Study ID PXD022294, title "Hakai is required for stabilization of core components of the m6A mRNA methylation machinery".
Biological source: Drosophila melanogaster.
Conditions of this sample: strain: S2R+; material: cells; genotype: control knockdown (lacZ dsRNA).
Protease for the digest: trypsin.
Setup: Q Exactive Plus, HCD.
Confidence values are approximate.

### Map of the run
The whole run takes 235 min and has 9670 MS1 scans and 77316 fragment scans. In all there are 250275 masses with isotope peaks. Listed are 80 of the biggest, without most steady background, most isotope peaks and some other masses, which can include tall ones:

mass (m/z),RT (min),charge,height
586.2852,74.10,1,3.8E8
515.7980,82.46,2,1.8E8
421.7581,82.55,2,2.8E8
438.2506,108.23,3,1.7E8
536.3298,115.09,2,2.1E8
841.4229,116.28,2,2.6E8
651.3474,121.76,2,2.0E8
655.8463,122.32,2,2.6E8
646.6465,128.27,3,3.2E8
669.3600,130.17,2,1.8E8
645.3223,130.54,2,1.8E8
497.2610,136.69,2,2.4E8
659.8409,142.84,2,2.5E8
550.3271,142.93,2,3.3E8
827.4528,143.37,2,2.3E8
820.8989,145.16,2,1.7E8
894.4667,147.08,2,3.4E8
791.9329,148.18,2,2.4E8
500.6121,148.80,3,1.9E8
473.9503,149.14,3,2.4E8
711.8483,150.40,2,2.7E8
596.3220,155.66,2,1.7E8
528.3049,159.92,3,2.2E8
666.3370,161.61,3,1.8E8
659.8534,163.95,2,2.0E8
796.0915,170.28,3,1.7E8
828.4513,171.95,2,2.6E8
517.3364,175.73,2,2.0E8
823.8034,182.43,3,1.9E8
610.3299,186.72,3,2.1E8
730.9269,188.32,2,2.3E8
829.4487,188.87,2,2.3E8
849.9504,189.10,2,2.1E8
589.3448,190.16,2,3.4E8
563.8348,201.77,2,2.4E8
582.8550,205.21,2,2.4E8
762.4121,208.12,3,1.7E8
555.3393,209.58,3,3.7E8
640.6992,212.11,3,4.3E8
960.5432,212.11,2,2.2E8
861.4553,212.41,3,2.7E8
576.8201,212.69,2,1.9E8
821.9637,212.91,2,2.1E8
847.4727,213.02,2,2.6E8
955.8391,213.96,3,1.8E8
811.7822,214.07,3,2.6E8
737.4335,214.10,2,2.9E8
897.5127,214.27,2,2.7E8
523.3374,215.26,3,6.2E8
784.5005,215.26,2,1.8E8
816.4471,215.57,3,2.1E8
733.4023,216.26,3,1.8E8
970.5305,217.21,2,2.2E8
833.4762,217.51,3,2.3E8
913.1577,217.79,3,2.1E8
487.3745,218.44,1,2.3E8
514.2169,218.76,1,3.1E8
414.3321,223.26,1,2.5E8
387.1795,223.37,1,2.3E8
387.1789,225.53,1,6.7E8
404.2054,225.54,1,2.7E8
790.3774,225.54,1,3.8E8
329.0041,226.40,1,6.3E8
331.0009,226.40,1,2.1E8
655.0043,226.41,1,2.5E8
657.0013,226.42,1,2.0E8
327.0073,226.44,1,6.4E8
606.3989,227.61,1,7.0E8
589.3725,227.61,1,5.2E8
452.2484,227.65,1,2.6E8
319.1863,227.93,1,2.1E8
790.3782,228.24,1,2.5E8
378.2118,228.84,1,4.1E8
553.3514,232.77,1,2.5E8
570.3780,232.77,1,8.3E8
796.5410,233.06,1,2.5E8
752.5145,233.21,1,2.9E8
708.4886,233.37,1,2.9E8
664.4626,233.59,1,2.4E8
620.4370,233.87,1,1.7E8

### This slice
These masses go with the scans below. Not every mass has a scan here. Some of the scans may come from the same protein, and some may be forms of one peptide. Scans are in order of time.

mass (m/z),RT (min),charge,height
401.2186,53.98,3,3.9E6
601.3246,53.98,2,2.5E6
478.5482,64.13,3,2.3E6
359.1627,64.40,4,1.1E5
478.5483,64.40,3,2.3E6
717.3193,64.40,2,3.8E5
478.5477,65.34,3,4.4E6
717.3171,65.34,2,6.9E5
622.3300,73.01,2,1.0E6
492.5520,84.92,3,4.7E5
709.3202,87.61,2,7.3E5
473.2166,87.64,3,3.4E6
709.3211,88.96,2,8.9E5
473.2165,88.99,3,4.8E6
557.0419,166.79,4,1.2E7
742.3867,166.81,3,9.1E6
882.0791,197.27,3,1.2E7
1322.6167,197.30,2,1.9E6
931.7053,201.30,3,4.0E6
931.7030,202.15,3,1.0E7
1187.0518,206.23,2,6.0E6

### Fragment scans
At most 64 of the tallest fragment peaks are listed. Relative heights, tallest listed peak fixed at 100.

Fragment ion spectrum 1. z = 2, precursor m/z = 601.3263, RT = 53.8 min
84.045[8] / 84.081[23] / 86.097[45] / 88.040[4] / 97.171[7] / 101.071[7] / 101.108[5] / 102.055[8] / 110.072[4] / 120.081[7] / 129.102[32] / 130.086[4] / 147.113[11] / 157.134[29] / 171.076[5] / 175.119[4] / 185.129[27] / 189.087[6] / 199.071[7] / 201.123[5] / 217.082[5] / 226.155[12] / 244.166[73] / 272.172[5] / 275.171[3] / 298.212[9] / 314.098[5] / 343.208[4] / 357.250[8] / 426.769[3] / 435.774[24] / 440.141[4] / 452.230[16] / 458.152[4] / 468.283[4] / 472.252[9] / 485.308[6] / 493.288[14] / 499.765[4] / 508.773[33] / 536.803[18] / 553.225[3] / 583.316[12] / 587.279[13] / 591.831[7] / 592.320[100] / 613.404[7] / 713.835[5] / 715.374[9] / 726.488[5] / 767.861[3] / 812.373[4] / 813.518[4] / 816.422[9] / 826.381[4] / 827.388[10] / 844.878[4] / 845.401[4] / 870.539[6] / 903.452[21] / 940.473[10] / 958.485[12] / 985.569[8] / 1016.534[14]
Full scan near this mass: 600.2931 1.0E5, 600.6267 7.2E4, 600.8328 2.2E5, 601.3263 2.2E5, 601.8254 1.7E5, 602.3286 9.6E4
Sequence: ESDGSLKQLPK
Confidence in the match: 99%
Protein: Alanine--tRNA ligase, cytoplasmic (AlaRS, Q9VLM8)
Peak labels: 84.045 = immonium E-H2O, 84.081 = immonium K-NH3, 86.097 = immonium L/I, 88.040 = immonium D, 101.071 = immonium Q, 101.108 = immonium K, 102.055 = a1, 129.102 = y1-H2O, 130.086 = y1-NH3, 147.113 = y1, 189.087 = a2, 199.071 = b2-H2O, 201.123 = internal SL, 217.082 = b2, 226.155 = y2-H2O, 244.166 = y2, 314.098 = b3-H2O, 357.250 = y3, 426.769 = y8-H2O^2+, 435.774 = y8^2+, 458.152 = b5-H2O, 468.283 = y4-NH3, 485.308 = y4, 493.288 = y9^2+, 536.803 = y10^2+, 592.320 = p-H2O^2+, 613.404 = y5, 726.488 = y6, 813.518 = y7, 827.388 = b8-H2O, 845.401 = b8, 870.539 = y8, 940.473 = b9-H2O, 958.485 = b9, 985.569 = y9

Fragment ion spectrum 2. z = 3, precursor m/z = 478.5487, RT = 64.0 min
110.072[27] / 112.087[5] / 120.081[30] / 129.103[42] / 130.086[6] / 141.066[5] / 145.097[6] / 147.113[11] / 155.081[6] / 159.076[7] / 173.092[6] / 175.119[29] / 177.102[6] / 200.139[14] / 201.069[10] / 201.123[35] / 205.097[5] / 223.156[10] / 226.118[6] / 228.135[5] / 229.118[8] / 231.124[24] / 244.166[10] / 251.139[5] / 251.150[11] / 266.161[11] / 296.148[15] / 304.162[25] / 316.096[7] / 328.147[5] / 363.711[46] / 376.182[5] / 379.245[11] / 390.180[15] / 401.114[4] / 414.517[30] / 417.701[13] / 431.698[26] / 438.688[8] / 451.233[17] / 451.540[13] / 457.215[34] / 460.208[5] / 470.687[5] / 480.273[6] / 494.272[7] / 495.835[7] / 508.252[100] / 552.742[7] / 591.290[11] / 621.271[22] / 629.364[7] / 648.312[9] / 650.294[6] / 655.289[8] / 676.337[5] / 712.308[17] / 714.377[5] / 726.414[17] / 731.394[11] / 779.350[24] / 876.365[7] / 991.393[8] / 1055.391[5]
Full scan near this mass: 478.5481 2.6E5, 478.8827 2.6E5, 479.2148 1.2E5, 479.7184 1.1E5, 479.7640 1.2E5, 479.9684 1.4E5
Sequence: KHIDC(+125.05)GM(+15.99)GFER
Confidence in the match: 99%
Protein: Alanine--tRNA ligase, cytoplasmic (AlaRS, Q9VLM8)
Peak labels: 110.072 = immonium H, 112.087 = immonium R-NH3, 120.081 = immonium F, 175.119 = y1, 226.118 = y3^2+, 266.161 = b2, 296.148 = y5-CH4SO^2+, 304.162 = y2, 328.147 = y5^2+, 379.245 = b3, 390.180 = b6^2+, 401.114 = internal DC(+125.05)G, 438.688 = y7-CH4SO^2+, 451.233 = y3, 457.215 = p-CH4SO^3+, 470.687 = y7^2+, 494.272 = b4, 508.252 = y4, 591.290 = y5-CH4SO, 648.312 = y6-CH4SO, 655.289 = y5, 712.308 = y6, 779.350 = b6, 876.365 = y7-CH4SO, 991.393 = y8-CH4SO, 1055.391 = y8

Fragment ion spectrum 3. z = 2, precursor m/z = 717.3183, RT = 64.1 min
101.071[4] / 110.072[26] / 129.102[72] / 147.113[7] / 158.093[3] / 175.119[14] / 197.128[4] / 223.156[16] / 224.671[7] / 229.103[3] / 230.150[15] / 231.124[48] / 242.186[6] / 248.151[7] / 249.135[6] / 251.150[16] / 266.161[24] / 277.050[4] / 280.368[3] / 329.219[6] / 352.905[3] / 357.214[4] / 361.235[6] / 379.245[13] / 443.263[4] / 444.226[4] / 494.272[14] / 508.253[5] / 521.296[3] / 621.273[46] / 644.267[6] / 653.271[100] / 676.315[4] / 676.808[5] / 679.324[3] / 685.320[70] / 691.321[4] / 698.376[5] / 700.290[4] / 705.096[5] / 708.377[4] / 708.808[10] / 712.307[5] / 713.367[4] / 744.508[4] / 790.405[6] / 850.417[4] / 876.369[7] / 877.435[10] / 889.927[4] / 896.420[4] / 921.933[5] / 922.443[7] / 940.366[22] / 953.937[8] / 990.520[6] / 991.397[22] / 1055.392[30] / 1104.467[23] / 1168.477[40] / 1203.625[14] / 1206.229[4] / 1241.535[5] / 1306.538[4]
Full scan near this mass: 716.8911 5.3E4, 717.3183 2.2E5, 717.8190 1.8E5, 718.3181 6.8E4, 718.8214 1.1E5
Same neutral mass as scan 2, at another charge and at about the same time. Recurring here: scan 2's b2, b3, b4, y1, y4, y6 and y8.
Sequence: KHIDC(+125.05)GM(+15.99)GFER
Confidence in the match: 99%
Protein: Alanine--tRNA ligase, cytoplasmic (AlaRS, Q9VLM8)
Peak labels: 110.072 = immonium H, 158.093 = y1-NH3, 175.119 = y1, 248.151 = b2-H2O, 249.135 = b2-NH3, 266.161 = b2, 361.235 = b3-H2O, 379.245 = b3, 494.272 = b4, 508.253 = y4, 621.273 = y10-CH4SO^2+, 644.267 = y10-H2O^2+, 653.271 = y10^2+, 685.320 = p-CH4SO^2+, 708.808 = p-NH3^2+, 712.307 = y6, 876.369 = y7-CH4SO, 940.366 = y7, 991.397 = y8-CH4SO, 1055.392 = y8, 1168.477 = y9, 1241.535 = y10-CH4SO

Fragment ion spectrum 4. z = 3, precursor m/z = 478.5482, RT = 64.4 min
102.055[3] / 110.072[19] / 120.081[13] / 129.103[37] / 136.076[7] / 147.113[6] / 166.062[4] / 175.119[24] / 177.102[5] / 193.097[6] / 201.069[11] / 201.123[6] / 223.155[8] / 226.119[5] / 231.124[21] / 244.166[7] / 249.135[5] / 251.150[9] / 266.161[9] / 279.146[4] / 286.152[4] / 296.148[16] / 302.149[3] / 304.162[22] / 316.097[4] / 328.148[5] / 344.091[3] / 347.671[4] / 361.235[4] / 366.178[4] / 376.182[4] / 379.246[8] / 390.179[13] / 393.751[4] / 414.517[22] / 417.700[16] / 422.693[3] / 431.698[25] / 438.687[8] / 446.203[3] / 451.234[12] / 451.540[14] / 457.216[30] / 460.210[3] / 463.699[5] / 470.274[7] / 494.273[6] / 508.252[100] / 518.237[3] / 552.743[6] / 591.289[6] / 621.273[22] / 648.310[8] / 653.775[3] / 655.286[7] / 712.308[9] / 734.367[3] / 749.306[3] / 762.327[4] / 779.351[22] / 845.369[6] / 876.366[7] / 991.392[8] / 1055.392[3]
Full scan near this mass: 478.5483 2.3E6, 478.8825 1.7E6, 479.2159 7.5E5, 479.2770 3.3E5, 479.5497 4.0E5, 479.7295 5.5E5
The same neutral mass as scan 3, at another charge and at about the same time. The peaks in common include scan 3's b2, b3, b4, y1, y4, y6 and y8.
Sequence: KHIDC(+125.05)GM(+15.99)GFER
Confidence in the match: 99%
Protein: Alanine--tRNA ligase, cytoplasmic (AlaRS, Q9VLM8)
Peak labels: 102.055 = immonium E, 110.072 = immonium H, 120.081 = immonium F, 175.119 = y1, 223.155 = internal HI-CO, 226.119 = y3^2+, 249.135 = b2-NH3, 251.150 = internal HI, 266.161 = b2, 286.152 = y2-H2O, 296.148 = y5-CH4SO^2+, 304.162 = y2, 316.097 = internal DC(+125.05)-CO, 328.148 = y5^2+, 344.091 = internal DC(+125.05), 361.235 = b3-H2O, 366.178 = internal HID, 379.246 = b3, 390.179 = b6^2+, 451.234 = y3, 457.216 = p-CH4SO^3+, 463.699 = b7^2+, 494.273 = b4, 508.252 = y4, 591.289 = y5-CH4SO, 648.310 = y6-CH4SO, 655.286 = y5, 712.308 = y6, 762.327 = b6-NH3, 779.351 = b6, 876.366 = y7-CH4SO, 991.392 = y8-CH4SO, 1055.392 = y8

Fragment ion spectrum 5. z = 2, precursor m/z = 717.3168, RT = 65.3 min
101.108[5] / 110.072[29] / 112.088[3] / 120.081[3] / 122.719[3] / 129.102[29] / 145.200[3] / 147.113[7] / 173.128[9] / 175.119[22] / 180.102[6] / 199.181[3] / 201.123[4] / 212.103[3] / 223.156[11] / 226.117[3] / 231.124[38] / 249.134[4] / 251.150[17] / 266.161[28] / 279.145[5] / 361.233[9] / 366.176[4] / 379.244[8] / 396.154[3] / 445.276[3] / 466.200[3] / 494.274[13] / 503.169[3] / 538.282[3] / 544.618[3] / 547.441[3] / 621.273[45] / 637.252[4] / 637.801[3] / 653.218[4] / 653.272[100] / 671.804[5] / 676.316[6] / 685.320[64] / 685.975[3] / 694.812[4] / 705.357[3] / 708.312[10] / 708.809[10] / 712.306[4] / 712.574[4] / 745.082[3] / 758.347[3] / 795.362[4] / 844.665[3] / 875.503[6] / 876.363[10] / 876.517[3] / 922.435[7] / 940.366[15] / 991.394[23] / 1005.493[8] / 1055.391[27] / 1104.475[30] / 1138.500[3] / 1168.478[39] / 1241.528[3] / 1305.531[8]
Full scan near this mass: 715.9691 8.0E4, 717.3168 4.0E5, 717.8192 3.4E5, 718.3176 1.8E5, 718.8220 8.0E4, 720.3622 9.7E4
Same precursor as scan 3. The peaks in common include scan 3's b3, b4, y1, y6, y7, y8, y9 and y10^2+.
Sequence: KHIDC(+125.05)GM(+15.99)GFER
Confidence in the match: 99%
Protein: Alanine--tRNA ligase, cytoplasmic (AlaRS, Q9VLM8)
Peak labels: 101.108 = a1, 110.072 = immonium H, 112.088 = immonium R-NH3, 120.081 = immonium F, 175.119 = y1, 223.156 = internal HI-CO, 249.134 = b2-NH3, 251.150 = internal HI, 266.161 = b2, 361.233 = b3-H2O, 366.176 = internal HID, 379.244 = b3, 494.274 = b4, 621.273 = y10-CH4SO^2+, 653.272 = y10^2+, 685.320 = p-CH4SO^2+, 708.312 = p-H2O^2+, 708.809 = p-NH3^2+, 712.306 = y6, 876.363 = y7-CH4SO, 940.366 = y7, 991.394 = y8-CH4SO, 1055.391 = y8, 1104.475 = y9-CH4SO, 1168.478 = y9, 1305.531 = y10

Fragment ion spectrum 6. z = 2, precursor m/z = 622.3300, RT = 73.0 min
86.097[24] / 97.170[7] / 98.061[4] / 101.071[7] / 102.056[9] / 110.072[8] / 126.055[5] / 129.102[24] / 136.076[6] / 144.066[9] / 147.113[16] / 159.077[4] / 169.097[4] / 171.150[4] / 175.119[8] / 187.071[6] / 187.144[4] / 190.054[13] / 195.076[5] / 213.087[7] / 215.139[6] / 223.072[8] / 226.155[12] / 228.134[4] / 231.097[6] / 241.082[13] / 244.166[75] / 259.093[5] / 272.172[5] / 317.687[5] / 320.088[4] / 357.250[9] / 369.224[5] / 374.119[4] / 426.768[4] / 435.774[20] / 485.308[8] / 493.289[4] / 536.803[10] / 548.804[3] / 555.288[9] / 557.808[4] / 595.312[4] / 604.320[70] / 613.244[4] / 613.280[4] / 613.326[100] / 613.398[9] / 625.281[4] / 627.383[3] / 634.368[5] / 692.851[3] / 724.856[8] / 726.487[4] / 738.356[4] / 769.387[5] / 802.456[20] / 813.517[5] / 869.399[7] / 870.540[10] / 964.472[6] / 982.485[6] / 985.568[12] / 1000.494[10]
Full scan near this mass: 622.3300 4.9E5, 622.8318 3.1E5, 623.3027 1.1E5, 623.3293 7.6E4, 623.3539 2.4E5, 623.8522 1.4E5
Against scan 1, the neutral mass is about 42.01 Da heavier. Shared peaks include scan 1's y5, y6, y7, y8, y8^2+, y9, y9^2+ and y10^2+. Moved by the same mass: scan 1's b2 to 259.093, b9 to 1000.494.
Sequence: (+42.01)-ESDGSLKQLPK
Confidence in the match: 75%
Protein: Alanine--tRNA ligase, cytoplasmic (AlaRS, Q9VLM8), if the peptide is right
Peak labels: 86.097 = immonium L/I, 101.071 = immonium Q, 102.056 = immonium E, 129.102 = y1-H2O, 144.066 = a1, 147.113 = y1, 226.155 = y2-H2O, 231.097 = a2, 241.082 = b2-H2O, 244.166 = y2, 259.093 = b2, 357.250 = y3, 374.119 = b3, 426.768 = y8-H2O^2+, 435.774 = y8^2+, 485.308 = y4, 493.289 = y9^2+, 536.803 = y10^2+, 613.244 = b6-H2O, 613.326 = p-H2O^2+, 613.398 = y5, 726.487 = y6, 813.517 = y7, 869.399 = b8-H2O, 870.540 = y8, 982.485 = b9-H2O, 985.568 = y9, 1000.494 = b9

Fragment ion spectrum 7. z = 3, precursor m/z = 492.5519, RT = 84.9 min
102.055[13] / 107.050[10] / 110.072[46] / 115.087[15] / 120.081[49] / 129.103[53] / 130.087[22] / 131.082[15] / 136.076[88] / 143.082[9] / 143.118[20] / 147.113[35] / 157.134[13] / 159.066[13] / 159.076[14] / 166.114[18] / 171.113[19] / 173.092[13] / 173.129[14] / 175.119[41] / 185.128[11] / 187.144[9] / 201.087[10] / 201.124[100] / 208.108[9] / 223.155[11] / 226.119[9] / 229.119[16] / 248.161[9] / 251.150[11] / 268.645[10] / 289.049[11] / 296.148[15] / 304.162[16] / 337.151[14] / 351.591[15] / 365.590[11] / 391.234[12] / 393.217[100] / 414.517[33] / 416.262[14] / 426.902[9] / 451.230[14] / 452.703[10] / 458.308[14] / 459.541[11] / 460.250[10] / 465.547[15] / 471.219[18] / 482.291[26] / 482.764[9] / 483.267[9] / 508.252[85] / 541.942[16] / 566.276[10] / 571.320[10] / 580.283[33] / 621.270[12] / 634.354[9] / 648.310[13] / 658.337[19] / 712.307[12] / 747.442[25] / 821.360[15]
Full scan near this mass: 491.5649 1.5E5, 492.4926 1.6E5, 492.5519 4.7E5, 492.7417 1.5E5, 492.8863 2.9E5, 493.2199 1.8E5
Compared with scan 2, the neutral mass is about 42.01 Da heavier. Shared peaks include scan 2's y1, y2, y3, y3^2+, y4 and y6. Moved by the same mass: scan 2's b6 to 821.360.
Sequence: (+42.01)-KHIDC(+125.05)GM(+15.99)GFER
Confidence in the match: 65%
Protein: Alanine--tRNA ligase, cytoplasmic (AlaRS, Q9VLM8), if the peptide is right
Peak labels: 102.055 = immonium E, 110.072 = immonium H, 120.081 = immonium F, 143.118 = a1, 171.113 = b1, 175.119 = y1, 226.119 = y3^2+, 268.645 = b4^2+, 304.162 = y2, 451.230 = y3, 471.219 = p-CH4SO^3+, 508.252 = y4, 648.310 = y6-CH4SO, 712.307 = y6, 821.360 = b6

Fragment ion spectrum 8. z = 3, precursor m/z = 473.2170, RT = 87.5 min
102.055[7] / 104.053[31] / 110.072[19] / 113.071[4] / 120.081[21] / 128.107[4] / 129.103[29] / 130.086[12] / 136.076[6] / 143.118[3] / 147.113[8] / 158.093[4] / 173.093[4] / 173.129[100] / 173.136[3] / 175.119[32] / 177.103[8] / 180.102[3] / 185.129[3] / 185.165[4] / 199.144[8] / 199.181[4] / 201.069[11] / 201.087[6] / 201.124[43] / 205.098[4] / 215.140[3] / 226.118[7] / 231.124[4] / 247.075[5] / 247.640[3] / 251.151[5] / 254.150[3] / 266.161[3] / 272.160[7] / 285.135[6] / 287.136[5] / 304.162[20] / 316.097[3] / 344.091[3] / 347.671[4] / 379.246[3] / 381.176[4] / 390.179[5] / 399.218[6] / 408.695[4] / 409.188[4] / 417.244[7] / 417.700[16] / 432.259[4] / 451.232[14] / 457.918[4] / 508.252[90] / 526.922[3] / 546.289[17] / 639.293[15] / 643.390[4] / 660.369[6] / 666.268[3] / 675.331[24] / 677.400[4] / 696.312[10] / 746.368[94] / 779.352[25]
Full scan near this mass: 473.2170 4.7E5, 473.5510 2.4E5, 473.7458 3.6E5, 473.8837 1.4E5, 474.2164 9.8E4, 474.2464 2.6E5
Relative to scan 5, this peptide measures about 15.99 Da lighter. The peaks in common include scan 5's b2, b3 and y1. Moved by the same mass: that scan's y6 to 696.312.
Sequence: KHIDC(+125.05)GMGFER
Confidence in the match: 99%
Protein: Alanine--tRNA ligase, cytoplasmic (AlaRS, Q9VLM8)
Peak labels: 102.055 = immonium E, 104.053 = immonium M, 110.072 = immonium H, 120.081 = immonium F, 158.093 = y1-NH3, 175.119 = y1, 226.118 = y3^2+, 247.640 = b4^2+, 266.161 = b2, 287.136 = y2-NH3, 304.162 = y2, 379.246 = b3, 381.176 = b6-H2O^2+, 390.179 = b6^2+, 451.232 = y3, 508.252 = y4, 639.293 = y5, 696.312 = y6, 779.352 = b6

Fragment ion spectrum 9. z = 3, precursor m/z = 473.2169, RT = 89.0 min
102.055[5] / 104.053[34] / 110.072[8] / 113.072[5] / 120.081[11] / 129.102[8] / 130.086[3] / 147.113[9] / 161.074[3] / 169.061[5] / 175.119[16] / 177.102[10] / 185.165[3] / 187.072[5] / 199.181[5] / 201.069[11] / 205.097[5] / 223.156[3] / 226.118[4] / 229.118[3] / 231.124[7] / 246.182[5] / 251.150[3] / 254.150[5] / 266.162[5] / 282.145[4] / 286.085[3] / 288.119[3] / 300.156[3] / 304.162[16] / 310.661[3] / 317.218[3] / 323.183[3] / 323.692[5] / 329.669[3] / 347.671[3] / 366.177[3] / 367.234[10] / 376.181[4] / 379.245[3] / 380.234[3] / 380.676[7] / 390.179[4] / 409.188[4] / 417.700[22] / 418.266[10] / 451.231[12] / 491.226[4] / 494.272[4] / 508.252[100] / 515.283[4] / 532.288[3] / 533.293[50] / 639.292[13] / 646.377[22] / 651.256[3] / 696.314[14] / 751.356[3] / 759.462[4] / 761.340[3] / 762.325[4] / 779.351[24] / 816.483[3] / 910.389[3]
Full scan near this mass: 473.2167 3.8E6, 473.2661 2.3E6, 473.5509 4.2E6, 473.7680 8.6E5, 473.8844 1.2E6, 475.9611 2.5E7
The same precursor as scan 8. The peaks in common include scan 8's b6^2+, y1, y2, y3, y3^2+, y4, y5 and y6.
Sequence: KHIDC(+125.05)GMGFER
Confidence in the match: 99%
Protein: Alanine--tRNA ligase, cytoplasmic (AlaRS, Q9VLM8)
Peak labels: 102.055 = immonium E, 104.053 = immonium M, 110.072 = immonium H, 120.081 = immonium F, 175.119 = y1, 177.102 = internal GF-CO, 205.097 = internal GF, 223.156 = internal HI-CO, 226.118 = y3^2+, 229.118 = internal ID, 251.150 = internal HI, 266.162 = b2, 286.085 = internal C(+125.05)G, 304.162 = y2, 366.177 = internal HID, 379.245 = b3, 390.179 = b6^2+, 451.231 = y3, 491.226 = y4-NH3, 494.272 = b4, 508.252 = y4, 639.292 = y5, 696.314 = y6, 751.356 = a6, 761.340 = b6-H2O, 762.325 = b6-NH3, 779.351 = b6, 910.389 = b7

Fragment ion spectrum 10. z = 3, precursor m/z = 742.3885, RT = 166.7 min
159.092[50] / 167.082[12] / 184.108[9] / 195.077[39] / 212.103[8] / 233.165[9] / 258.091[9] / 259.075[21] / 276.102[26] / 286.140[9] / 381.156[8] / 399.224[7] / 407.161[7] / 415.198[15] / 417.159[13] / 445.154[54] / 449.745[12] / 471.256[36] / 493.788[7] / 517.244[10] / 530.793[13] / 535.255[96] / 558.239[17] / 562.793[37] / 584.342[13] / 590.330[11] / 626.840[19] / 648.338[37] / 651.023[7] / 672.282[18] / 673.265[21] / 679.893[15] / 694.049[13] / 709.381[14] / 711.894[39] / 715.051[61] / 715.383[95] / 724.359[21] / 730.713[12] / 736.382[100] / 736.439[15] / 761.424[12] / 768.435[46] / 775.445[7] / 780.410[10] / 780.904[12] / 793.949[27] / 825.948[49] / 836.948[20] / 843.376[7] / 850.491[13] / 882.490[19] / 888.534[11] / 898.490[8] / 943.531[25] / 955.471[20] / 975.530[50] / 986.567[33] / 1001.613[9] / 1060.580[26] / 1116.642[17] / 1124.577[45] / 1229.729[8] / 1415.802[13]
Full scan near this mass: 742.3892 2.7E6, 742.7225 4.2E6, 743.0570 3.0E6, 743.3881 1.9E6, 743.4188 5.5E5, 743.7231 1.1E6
Sequence: QM(+15.99)WLDLGLKPEHILPGSM(+15.99)K
Confidence in the match: 99%
Protein: Alanine--tRNA ligase, cytoplasmic (AlaRS, Q9VLM8)
Peak labels: 159.092 = immonium W, 212.103 = b2-CH4SO, 258.091 = b2-H2O, 259.075 = b2-NH3, 276.102 = b2, 286.140 = internal DLG, 399.224 = internal LDLG, 415.198 = internal WLD, 445.154 = b3-NH3, 449.745 = y8^2+, 471.256 = y5-CH4SO, 517.244 = y5-H2O, 530.793 = y10-CH4SO^2+, 535.255 = y5, 558.239 = b4-NH3, 562.793 = y10^2+, 584.342 = y6-CH4SO, 590.330 = internal PEHIL, 626.840 = y11^2+, 648.338 = y6, 672.282 = b5-H2O, 673.265 = b5-NH3, 679.893 = y13-CH4SO^2+, 711.894 = y13^2+, 724.359 = b12-NH3^2+, 736.382 = p-H2O^3+, 736.439 = y14-CH4SO^2+, 761.424 = y7, 768.435 = y14^2+, 780.410 = b13-H2O^2+, 780.904 = b13-NH3^2+, 793.949 = y15-CH4SO^2+, 825.948 = y15^2+, 836.948 = b14-H2O^2+, 843.376 = b7-NH3, 850.491 = y16-CH4SO^2+, 882.490 = y16^2+, 898.490 = y8, 943.531 = y17-CH4SO^2+, 955.471 = b8-H2O, 975.530 = y17^2+, 1060.580 = y10-CH4SO, 1124.577 = y10

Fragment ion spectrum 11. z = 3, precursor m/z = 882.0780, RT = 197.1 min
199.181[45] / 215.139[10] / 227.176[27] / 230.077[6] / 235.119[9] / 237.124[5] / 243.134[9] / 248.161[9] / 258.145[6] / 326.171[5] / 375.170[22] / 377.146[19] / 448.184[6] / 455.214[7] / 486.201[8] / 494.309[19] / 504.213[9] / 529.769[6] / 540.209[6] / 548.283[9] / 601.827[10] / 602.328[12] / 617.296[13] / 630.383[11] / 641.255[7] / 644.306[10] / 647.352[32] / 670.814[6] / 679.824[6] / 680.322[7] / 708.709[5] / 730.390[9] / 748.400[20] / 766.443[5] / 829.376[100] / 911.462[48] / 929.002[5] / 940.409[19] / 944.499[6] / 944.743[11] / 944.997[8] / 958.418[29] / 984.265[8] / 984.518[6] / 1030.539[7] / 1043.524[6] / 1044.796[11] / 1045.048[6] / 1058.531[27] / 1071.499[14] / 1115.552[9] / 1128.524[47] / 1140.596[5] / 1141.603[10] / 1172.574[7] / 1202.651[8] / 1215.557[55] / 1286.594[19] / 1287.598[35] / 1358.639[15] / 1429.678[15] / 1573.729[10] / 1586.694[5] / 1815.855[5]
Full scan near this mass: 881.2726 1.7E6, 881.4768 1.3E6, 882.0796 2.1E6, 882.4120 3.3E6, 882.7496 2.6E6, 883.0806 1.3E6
Sequence: DRLYVTYFGGDAASGLEPDLEC(+125.05)K
Confidence in the match: 99%
Protein: Alanine--tRNA ligase, cytoplasmic (AlaRS, Q9VLM8)
Peak labels: 215.139 = internal LE-CO, 230.077 = internal GGD, 243.134 = internal LE, 258.145 = internal SGL, 326.171 = internal PDL, 375.170 = y2, 377.146 = internal FGGD, 455.214 = internal LEPD, 486.201 = y3-H2O, 504.213 = y3, 529.769 = b8^2+, 548.283 = b4, 617.296 = y4, 644.306 = b11^2+, 647.352 = b5, 670.814 = b12-H2O^2+, 679.824 = b12^2+, 680.322 = b12^2+ isotope, 730.390 = b6-H2O, 748.400 = b6, 829.376 = y6, 911.462 = b7, 940.409 = y7-H2O, 958.418 = y7, 1030.539 = a8, 1058.531 = b8, 1071.499 = y8, 1115.552 = b9, 1128.524 = y9, 1172.574 = b10, 1215.557 = y10, 1286.594 = y11, 1287.598 = b11, 1358.639 = b12, 1429.678 = b13, 1573.729 = b15, 1586.694 = y15, 1815.855 = b17

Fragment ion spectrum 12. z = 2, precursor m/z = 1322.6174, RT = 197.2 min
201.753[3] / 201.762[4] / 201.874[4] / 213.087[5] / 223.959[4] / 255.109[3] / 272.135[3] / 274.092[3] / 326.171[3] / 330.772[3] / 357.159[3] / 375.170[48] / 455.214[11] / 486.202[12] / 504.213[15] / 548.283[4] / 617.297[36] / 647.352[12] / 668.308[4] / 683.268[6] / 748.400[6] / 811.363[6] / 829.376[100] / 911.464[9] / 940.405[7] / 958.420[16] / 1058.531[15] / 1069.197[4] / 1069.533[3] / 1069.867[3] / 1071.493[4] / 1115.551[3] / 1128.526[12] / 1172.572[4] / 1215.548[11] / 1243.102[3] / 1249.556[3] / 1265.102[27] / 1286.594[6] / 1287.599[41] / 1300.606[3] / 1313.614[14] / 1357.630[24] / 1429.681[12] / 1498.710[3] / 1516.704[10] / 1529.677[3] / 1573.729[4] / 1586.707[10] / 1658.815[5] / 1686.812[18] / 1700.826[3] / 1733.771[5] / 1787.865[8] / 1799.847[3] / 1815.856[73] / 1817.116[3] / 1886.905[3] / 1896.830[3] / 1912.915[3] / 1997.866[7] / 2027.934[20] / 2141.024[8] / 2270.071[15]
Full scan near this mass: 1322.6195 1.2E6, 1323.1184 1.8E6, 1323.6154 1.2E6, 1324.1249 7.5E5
The same neutral mass as scan 11, in a different charge state and at about the same time. Shared peaks include that scan's y4, y6, y7, y8, y9, y10, y11 and y15.
Sequence: DRLYVTYFGGDAASGLEPDLEC(+125.05)K
Confidence in the match: 99%
Protein: Alanine--tRNA ligase, cytoplasmic (AlaRS, Q9VLM8)
Peak labels: 213.087 = internal PD, 255.109 = b2-NH3, 272.135 = b2, 326.171 = internal PDL, 357.159 = y2-H2O, 375.170 = y2, 455.214 = internal LEPD, 486.202 = y3-H2O, 504.213 = y3, 548.283 = b4, 617.297 = y4, 647.352 = b5, 683.268 = internal PDLEC(+125.05), 748.400 = b6, 811.363 = y6-H2O, 829.376 = y6, 911.464 = b7, 940.405 = y7-H2O, 958.420 = y7, 1058.531 = b8, 1071.493 = y8, 1115.551 = b9, 1128.526 = y9, 1172.572 = b10, 1215.548 = y10, 1249.556 = b22^2+, 1265.102 = y22^2+, 1286.594 = y11, 1287.599 = b11, 1313.614 = p-H2O^2+, 1357.630 = y12, 1429.681 = b13, 1516.704 = b14, 1529.677 = y14, 1573.729 = b15, 1586.707 = y15, 1658.815 = a16, 1686.812 = b16, 1733.771 = y16, 1787.865 = a17, 1815.856 = b17, 1896.830 = y17, 1912.915 = b18, 1997.866 = y18, 2027.934 = b19, 2141.024 = b20, 2270.071 = b21

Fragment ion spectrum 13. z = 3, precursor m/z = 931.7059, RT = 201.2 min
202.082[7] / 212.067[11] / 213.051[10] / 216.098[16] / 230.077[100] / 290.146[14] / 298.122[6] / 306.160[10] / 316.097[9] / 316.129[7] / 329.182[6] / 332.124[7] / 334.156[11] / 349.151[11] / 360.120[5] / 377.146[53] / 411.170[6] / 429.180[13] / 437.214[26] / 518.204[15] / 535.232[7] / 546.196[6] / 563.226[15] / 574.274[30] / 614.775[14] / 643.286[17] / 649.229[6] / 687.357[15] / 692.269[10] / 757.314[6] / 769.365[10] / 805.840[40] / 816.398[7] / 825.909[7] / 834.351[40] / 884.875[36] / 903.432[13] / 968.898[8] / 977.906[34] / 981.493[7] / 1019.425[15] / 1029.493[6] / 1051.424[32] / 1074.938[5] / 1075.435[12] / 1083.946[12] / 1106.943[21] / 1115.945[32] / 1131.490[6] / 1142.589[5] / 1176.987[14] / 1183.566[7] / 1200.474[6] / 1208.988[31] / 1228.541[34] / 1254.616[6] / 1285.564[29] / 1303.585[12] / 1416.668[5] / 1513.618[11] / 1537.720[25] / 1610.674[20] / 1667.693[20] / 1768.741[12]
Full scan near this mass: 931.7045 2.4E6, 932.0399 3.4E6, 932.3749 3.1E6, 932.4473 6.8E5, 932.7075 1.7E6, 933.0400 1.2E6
Sequence: DNFWEM(+15.99)GETGPC(+125.05)GPC(+125.05)SELHFDR
Confidence in the match: 99%
Protein: Alanine--tRNA ligase, cytoplasmic (AlaRS, Q9VLM8)
Peak labels: 202.082 = a2, 212.067 = b2-H2O, 213.051 = b2-NH3, 230.077 = b2, 290.146 = y2, 306.160 = internal FW-CO, 316.097 = internal C(+125.05)S, 316.129 = internal WE, 334.156 = internal FW, 349.151 = a3, 360.120 = b3-NH3, 377.146 = b3, 437.214 = y3, 535.232 = a4, 546.196 = b4-NH3, 563.226 = b4, 574.274 = y4, 614.775 = y9^2+, 643.286 = y10^2+, 687.357 = y5, 692.269 = b5, 757.314 = y11^2+, 805.840 = y12^2+, 816.398 = y6, 834.351 = y13^2+, 884.875 = y14^2+, 903.432 = y7, 968.898 = y16-H2O^2+, 977.906 = y16^2+, 1019.425 = y17-CH4SO^2+, 1051.424 = y17^2+, 1083.946 = y18-CH4SO^2+, 1106.943 = y18-H2O^2+, 1115.945 = y18^2+, 1131.490 = y8, 1176.987 = y19-CH4SO^2+, 1200.474 = y19-NH3^2+, 1208.988 = y19^2+, 1228.541 = y9, 1285.564 = y10, 1513.618 = y11, 1610.674 = y12, 1667.693 = y13, 1768.741 = y14

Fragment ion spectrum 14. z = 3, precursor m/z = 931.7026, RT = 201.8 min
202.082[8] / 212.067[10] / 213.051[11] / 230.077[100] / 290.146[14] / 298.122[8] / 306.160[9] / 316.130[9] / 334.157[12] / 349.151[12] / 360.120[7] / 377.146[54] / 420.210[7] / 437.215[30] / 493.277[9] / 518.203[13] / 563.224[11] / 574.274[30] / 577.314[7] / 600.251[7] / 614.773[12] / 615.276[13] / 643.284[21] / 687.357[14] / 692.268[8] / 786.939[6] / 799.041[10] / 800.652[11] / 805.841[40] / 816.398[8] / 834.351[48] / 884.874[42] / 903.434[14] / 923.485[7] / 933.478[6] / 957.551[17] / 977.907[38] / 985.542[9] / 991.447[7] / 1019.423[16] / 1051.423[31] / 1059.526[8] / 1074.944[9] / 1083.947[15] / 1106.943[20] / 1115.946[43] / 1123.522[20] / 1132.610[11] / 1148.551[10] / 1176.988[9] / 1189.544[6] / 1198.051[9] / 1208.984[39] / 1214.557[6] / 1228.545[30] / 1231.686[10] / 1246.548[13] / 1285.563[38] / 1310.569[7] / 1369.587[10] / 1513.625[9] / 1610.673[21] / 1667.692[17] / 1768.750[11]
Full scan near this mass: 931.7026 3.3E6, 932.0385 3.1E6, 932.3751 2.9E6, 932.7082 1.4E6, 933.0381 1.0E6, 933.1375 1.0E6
The same precursor as scan 13. The peaks in common include that scan's y13, y13^2+, y14, y14^2+, y16^2+, y17^2+, y18^2+ and y19^2+.
Sequence: DNFWEM(+15.99)GETGPC(+125.05)GPC(+125.05)SELHFDR
Confidence in the match: 99%
Protein: Alanine--tRNA ligase, cytoplasmic (AlaRS, Q9VLM8)
Peak labels: 202.082 = a2, 212.067 = b2-H2O, 213.051 = b2-NH3, 230.077 = b2, 290.146 = y2, 306.160 = internal FW-CO, 316.130 = internal WE, 334.157 = internal FW, 349.151 = a3, 360.120 = b3-NH3, 377.146 = b3, 437.215 = y3, 563.224 = b4, 574.274 = y4, 614.773 = y9^2+, 615.276 = y9^2+ isotope, 643.284 = y10^2+, 687.357 = y5, 692.268 = b5, 805.841 = y12^2+, 816.398 = y6, 834.351 = y13^2+, 884.874 = y14^2+, 903.434 = y7, 977.907 = y16^2+, 1019.423 = y17-CH4SO^2+, 1051.423 = y17^2+, 1083.947 = y18-CH4SO^2+, 1106.943 = y18-H2O^2+, 1115.946 = y18^2+, 1176.988 = y19-CH4SO^2+, 1208.984 = y19^2+, 1228.545 = y9, 1285.563 = y10, 1513.625 = y11, 1610.673 = y12, 1667.692 = y13, 1768.750 = y14

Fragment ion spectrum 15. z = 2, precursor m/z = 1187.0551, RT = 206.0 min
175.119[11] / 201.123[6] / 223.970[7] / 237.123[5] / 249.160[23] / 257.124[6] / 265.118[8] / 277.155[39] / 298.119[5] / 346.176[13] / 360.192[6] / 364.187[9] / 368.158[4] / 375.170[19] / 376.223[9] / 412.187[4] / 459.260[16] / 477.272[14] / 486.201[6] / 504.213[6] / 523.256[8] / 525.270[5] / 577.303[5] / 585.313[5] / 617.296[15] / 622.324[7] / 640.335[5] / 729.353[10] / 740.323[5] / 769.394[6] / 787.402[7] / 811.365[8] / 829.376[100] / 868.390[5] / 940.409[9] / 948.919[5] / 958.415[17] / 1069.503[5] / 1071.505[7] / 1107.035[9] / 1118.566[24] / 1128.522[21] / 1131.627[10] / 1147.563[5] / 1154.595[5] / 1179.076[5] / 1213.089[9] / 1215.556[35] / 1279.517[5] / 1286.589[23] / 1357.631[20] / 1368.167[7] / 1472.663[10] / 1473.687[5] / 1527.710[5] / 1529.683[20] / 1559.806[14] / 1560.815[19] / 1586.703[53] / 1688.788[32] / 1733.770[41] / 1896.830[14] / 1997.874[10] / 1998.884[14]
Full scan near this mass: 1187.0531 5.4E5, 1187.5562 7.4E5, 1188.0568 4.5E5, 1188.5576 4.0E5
Compared with scan 11, the neutral mass is about 271.12 Da lighter. Shared peaks include scan 11's y4, y6, y7, y8, y9, y10, y11 and y15. Moved by the same mass: that scan's b6 to 477.272 (b4 here), b7 to 640.335 (b5 here), b8 to 787.402 (b6 here).
Sequence: LYVTYFGGDAASGLEPDLEC(+125.05)K
Confidence in the match: 99%
Protein: Alanine--tRNA ligase, cytoplasmic (AlaRS, Q9VLM8)
Peak labels: 201.123 = internal VT, 237.123 = internal TY-CO, 249.160 = a2, 265.118 = internal TY, 277.155 = b2, 346.176 = internal YVT-H2O, 364.187 = internal YVT, 368.158 = internal YFG, 375.170 = y2, 376.223 = b3, 412.187 = internal TYF, 459.260 = b4-H2O, 477.272 = b4, 486.201 = y3-H2O, 504.213 = y3, 617.296 = y4, 622.324 = b5-H2O, 640.335 = b5, 769.394 = b6-H2O, 787.402 = b6, 811.365 = y6-H2O, 829.376 = y6, 940.409 = y7-H2O, 948.919 = y17^2+, 958.415 = y7, 1069.503 = b10-H2O, 1071.505 = y8, 1128.522 = y9, 1215.556 = y10, 1286.589 = y11, 1357.631 = y12, 1472.663 = y13, 1529.683 = y14, 1586.703 = y15, 1733.770 = y16, 1896.830 = y17, 1997.874 = y18, 1998.884 = y18 isotope

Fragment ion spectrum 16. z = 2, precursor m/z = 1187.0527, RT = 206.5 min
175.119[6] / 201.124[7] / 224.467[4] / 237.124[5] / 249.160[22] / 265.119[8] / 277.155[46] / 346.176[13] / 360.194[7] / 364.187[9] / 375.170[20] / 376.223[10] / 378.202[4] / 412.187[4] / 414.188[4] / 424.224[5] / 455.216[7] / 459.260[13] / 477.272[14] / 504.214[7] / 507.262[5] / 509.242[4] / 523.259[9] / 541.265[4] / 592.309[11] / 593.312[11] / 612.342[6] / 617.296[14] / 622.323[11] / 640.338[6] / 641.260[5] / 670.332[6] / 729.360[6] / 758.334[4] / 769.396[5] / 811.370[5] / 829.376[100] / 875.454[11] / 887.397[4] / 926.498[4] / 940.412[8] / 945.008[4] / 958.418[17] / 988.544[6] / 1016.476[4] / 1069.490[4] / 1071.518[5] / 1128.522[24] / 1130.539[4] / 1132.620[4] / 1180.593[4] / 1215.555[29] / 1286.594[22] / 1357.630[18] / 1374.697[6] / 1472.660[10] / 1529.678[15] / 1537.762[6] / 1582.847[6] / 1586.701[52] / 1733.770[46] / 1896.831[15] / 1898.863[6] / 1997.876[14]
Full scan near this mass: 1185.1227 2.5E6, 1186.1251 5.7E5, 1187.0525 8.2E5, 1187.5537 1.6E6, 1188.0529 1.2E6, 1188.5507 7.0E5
The same precursor as scan 15 and at about the same time. Recurring here: that scan's y11, y12, y13, y14, y15, y16, y17 and y18.
Sequence: LYVTYFGGDAASGLEPDLEC(+125.05)K
Confidence in the match: 99%
Protein: Alanine--tRNA ligase, cytoplasmic (AlaRS, Q9VLM8)
Peak labels: 201.124 = internal VT, 237.124 = internal TY-CO, 249.160 = a2, 265.119 = internal TY, 277.155 = b2, 346.176 = internal YVT-H2O, 364.187 = internal YVT, 375.170 = y2, 376.223 = b3, 412.187 = internal TYF, 455.216 = internal LEPD, 459.260 = b4-H2O, 477.272 = b4, 504.214 = y3, 612.342 = a5, 617.296 = y4, 622.323 = b5-H2O, 640.338 = b5, 769.396 = b6-H2O, 811.370 = y6-H2O, 829.376 = y6, 940.412 = y7-H2O, 958.418 = y7, 1016.476 = b9, 1069.490 = b10-H2O, 1128.522 = y9, 1215.555 = y10, 1286.594 = y11, 1357.630 = y12, 1472.660 = y13, 1529.678 = y14, 1586.701 = y15, 1733.770 = y16, 1896.831 = y17, 1997.876 = y18

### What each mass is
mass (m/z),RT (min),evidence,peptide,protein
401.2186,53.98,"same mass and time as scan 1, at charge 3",ESDGSLKQLPK,AlaRS
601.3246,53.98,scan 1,ESDGSLKQLPK,AlaRS
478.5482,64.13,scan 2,KHIDC(+125.05)GM(+15.99)GFER,AlaRS
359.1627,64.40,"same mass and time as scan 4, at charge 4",KHIDC(+125.05)GM(+15.99)GFER,AlaRS
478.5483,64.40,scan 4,KHIDC(+125.05)GM(+15.99)GFER,AlaRS
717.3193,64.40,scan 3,KHIDC(+125.05)GM(+15.99)GFER,AlaRS
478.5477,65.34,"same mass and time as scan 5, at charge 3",KHIDC(+125.05)GM(+15.99)GFER,AlaRS
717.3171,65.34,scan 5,KHIDC(+125.05)GM(+15.99)GFER,AlaRS
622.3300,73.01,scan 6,(+42.01)-ESDGSLKQLPK (uncertain),"AlaRS, if the peptide is right"
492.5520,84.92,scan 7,(+42.01)-KHIDC(+125.05)GM(+15.99)GFER (uncertain),"AlaRS, if the peptide is right"
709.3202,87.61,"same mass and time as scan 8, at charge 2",KHIDC(+125.05)GMGFER,AlaRS
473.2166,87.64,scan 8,KHIDC(+125.05)GMGFER,AlaRS
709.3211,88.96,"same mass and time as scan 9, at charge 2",KHIDC(+125.05)GMGFER,AlaRS
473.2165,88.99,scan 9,KHIDC(+125.05)GMGFER,AlaRS
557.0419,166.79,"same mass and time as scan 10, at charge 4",QM(+15.99)WLDLGLKPEHILPGSM(+15.99)K,AlaRS
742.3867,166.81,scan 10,QM(+15.99)WLDLGLKPEHILPGSM(+15.99)K,AlaRS
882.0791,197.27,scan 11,DRLYVTYFGGDAASGLEPDLEC(+125.05)K,AlaRS
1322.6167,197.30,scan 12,DRLYVTYFGGDAASGLEPDLEC(+125.05)K,AlaRS
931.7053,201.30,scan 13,DNFWEM(+15.99)GETGPC(+125.05)GPC(+125.05)SELHFDR,AlaRS
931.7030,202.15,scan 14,DNFWEM(+15.99)GETGPC(+125.05)GPC(+125.05)SELHFDR,AlaRS
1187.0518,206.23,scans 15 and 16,LYVTYFGGDAASGLEPDLEC(+125.05)K,AlaRS

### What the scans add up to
- Scans 1, 2, 3, 4, 5, 8, 9, 10, 11, 12, 13, 14, 15 and 16: 6 peptides of Alanine--tRNA ligase, cytoplasmic (AlaRS, Q9VLM8). These scans cover residues 130-193 and 224-245 of its 966 residues. Scans 6 and 7 may belong here too.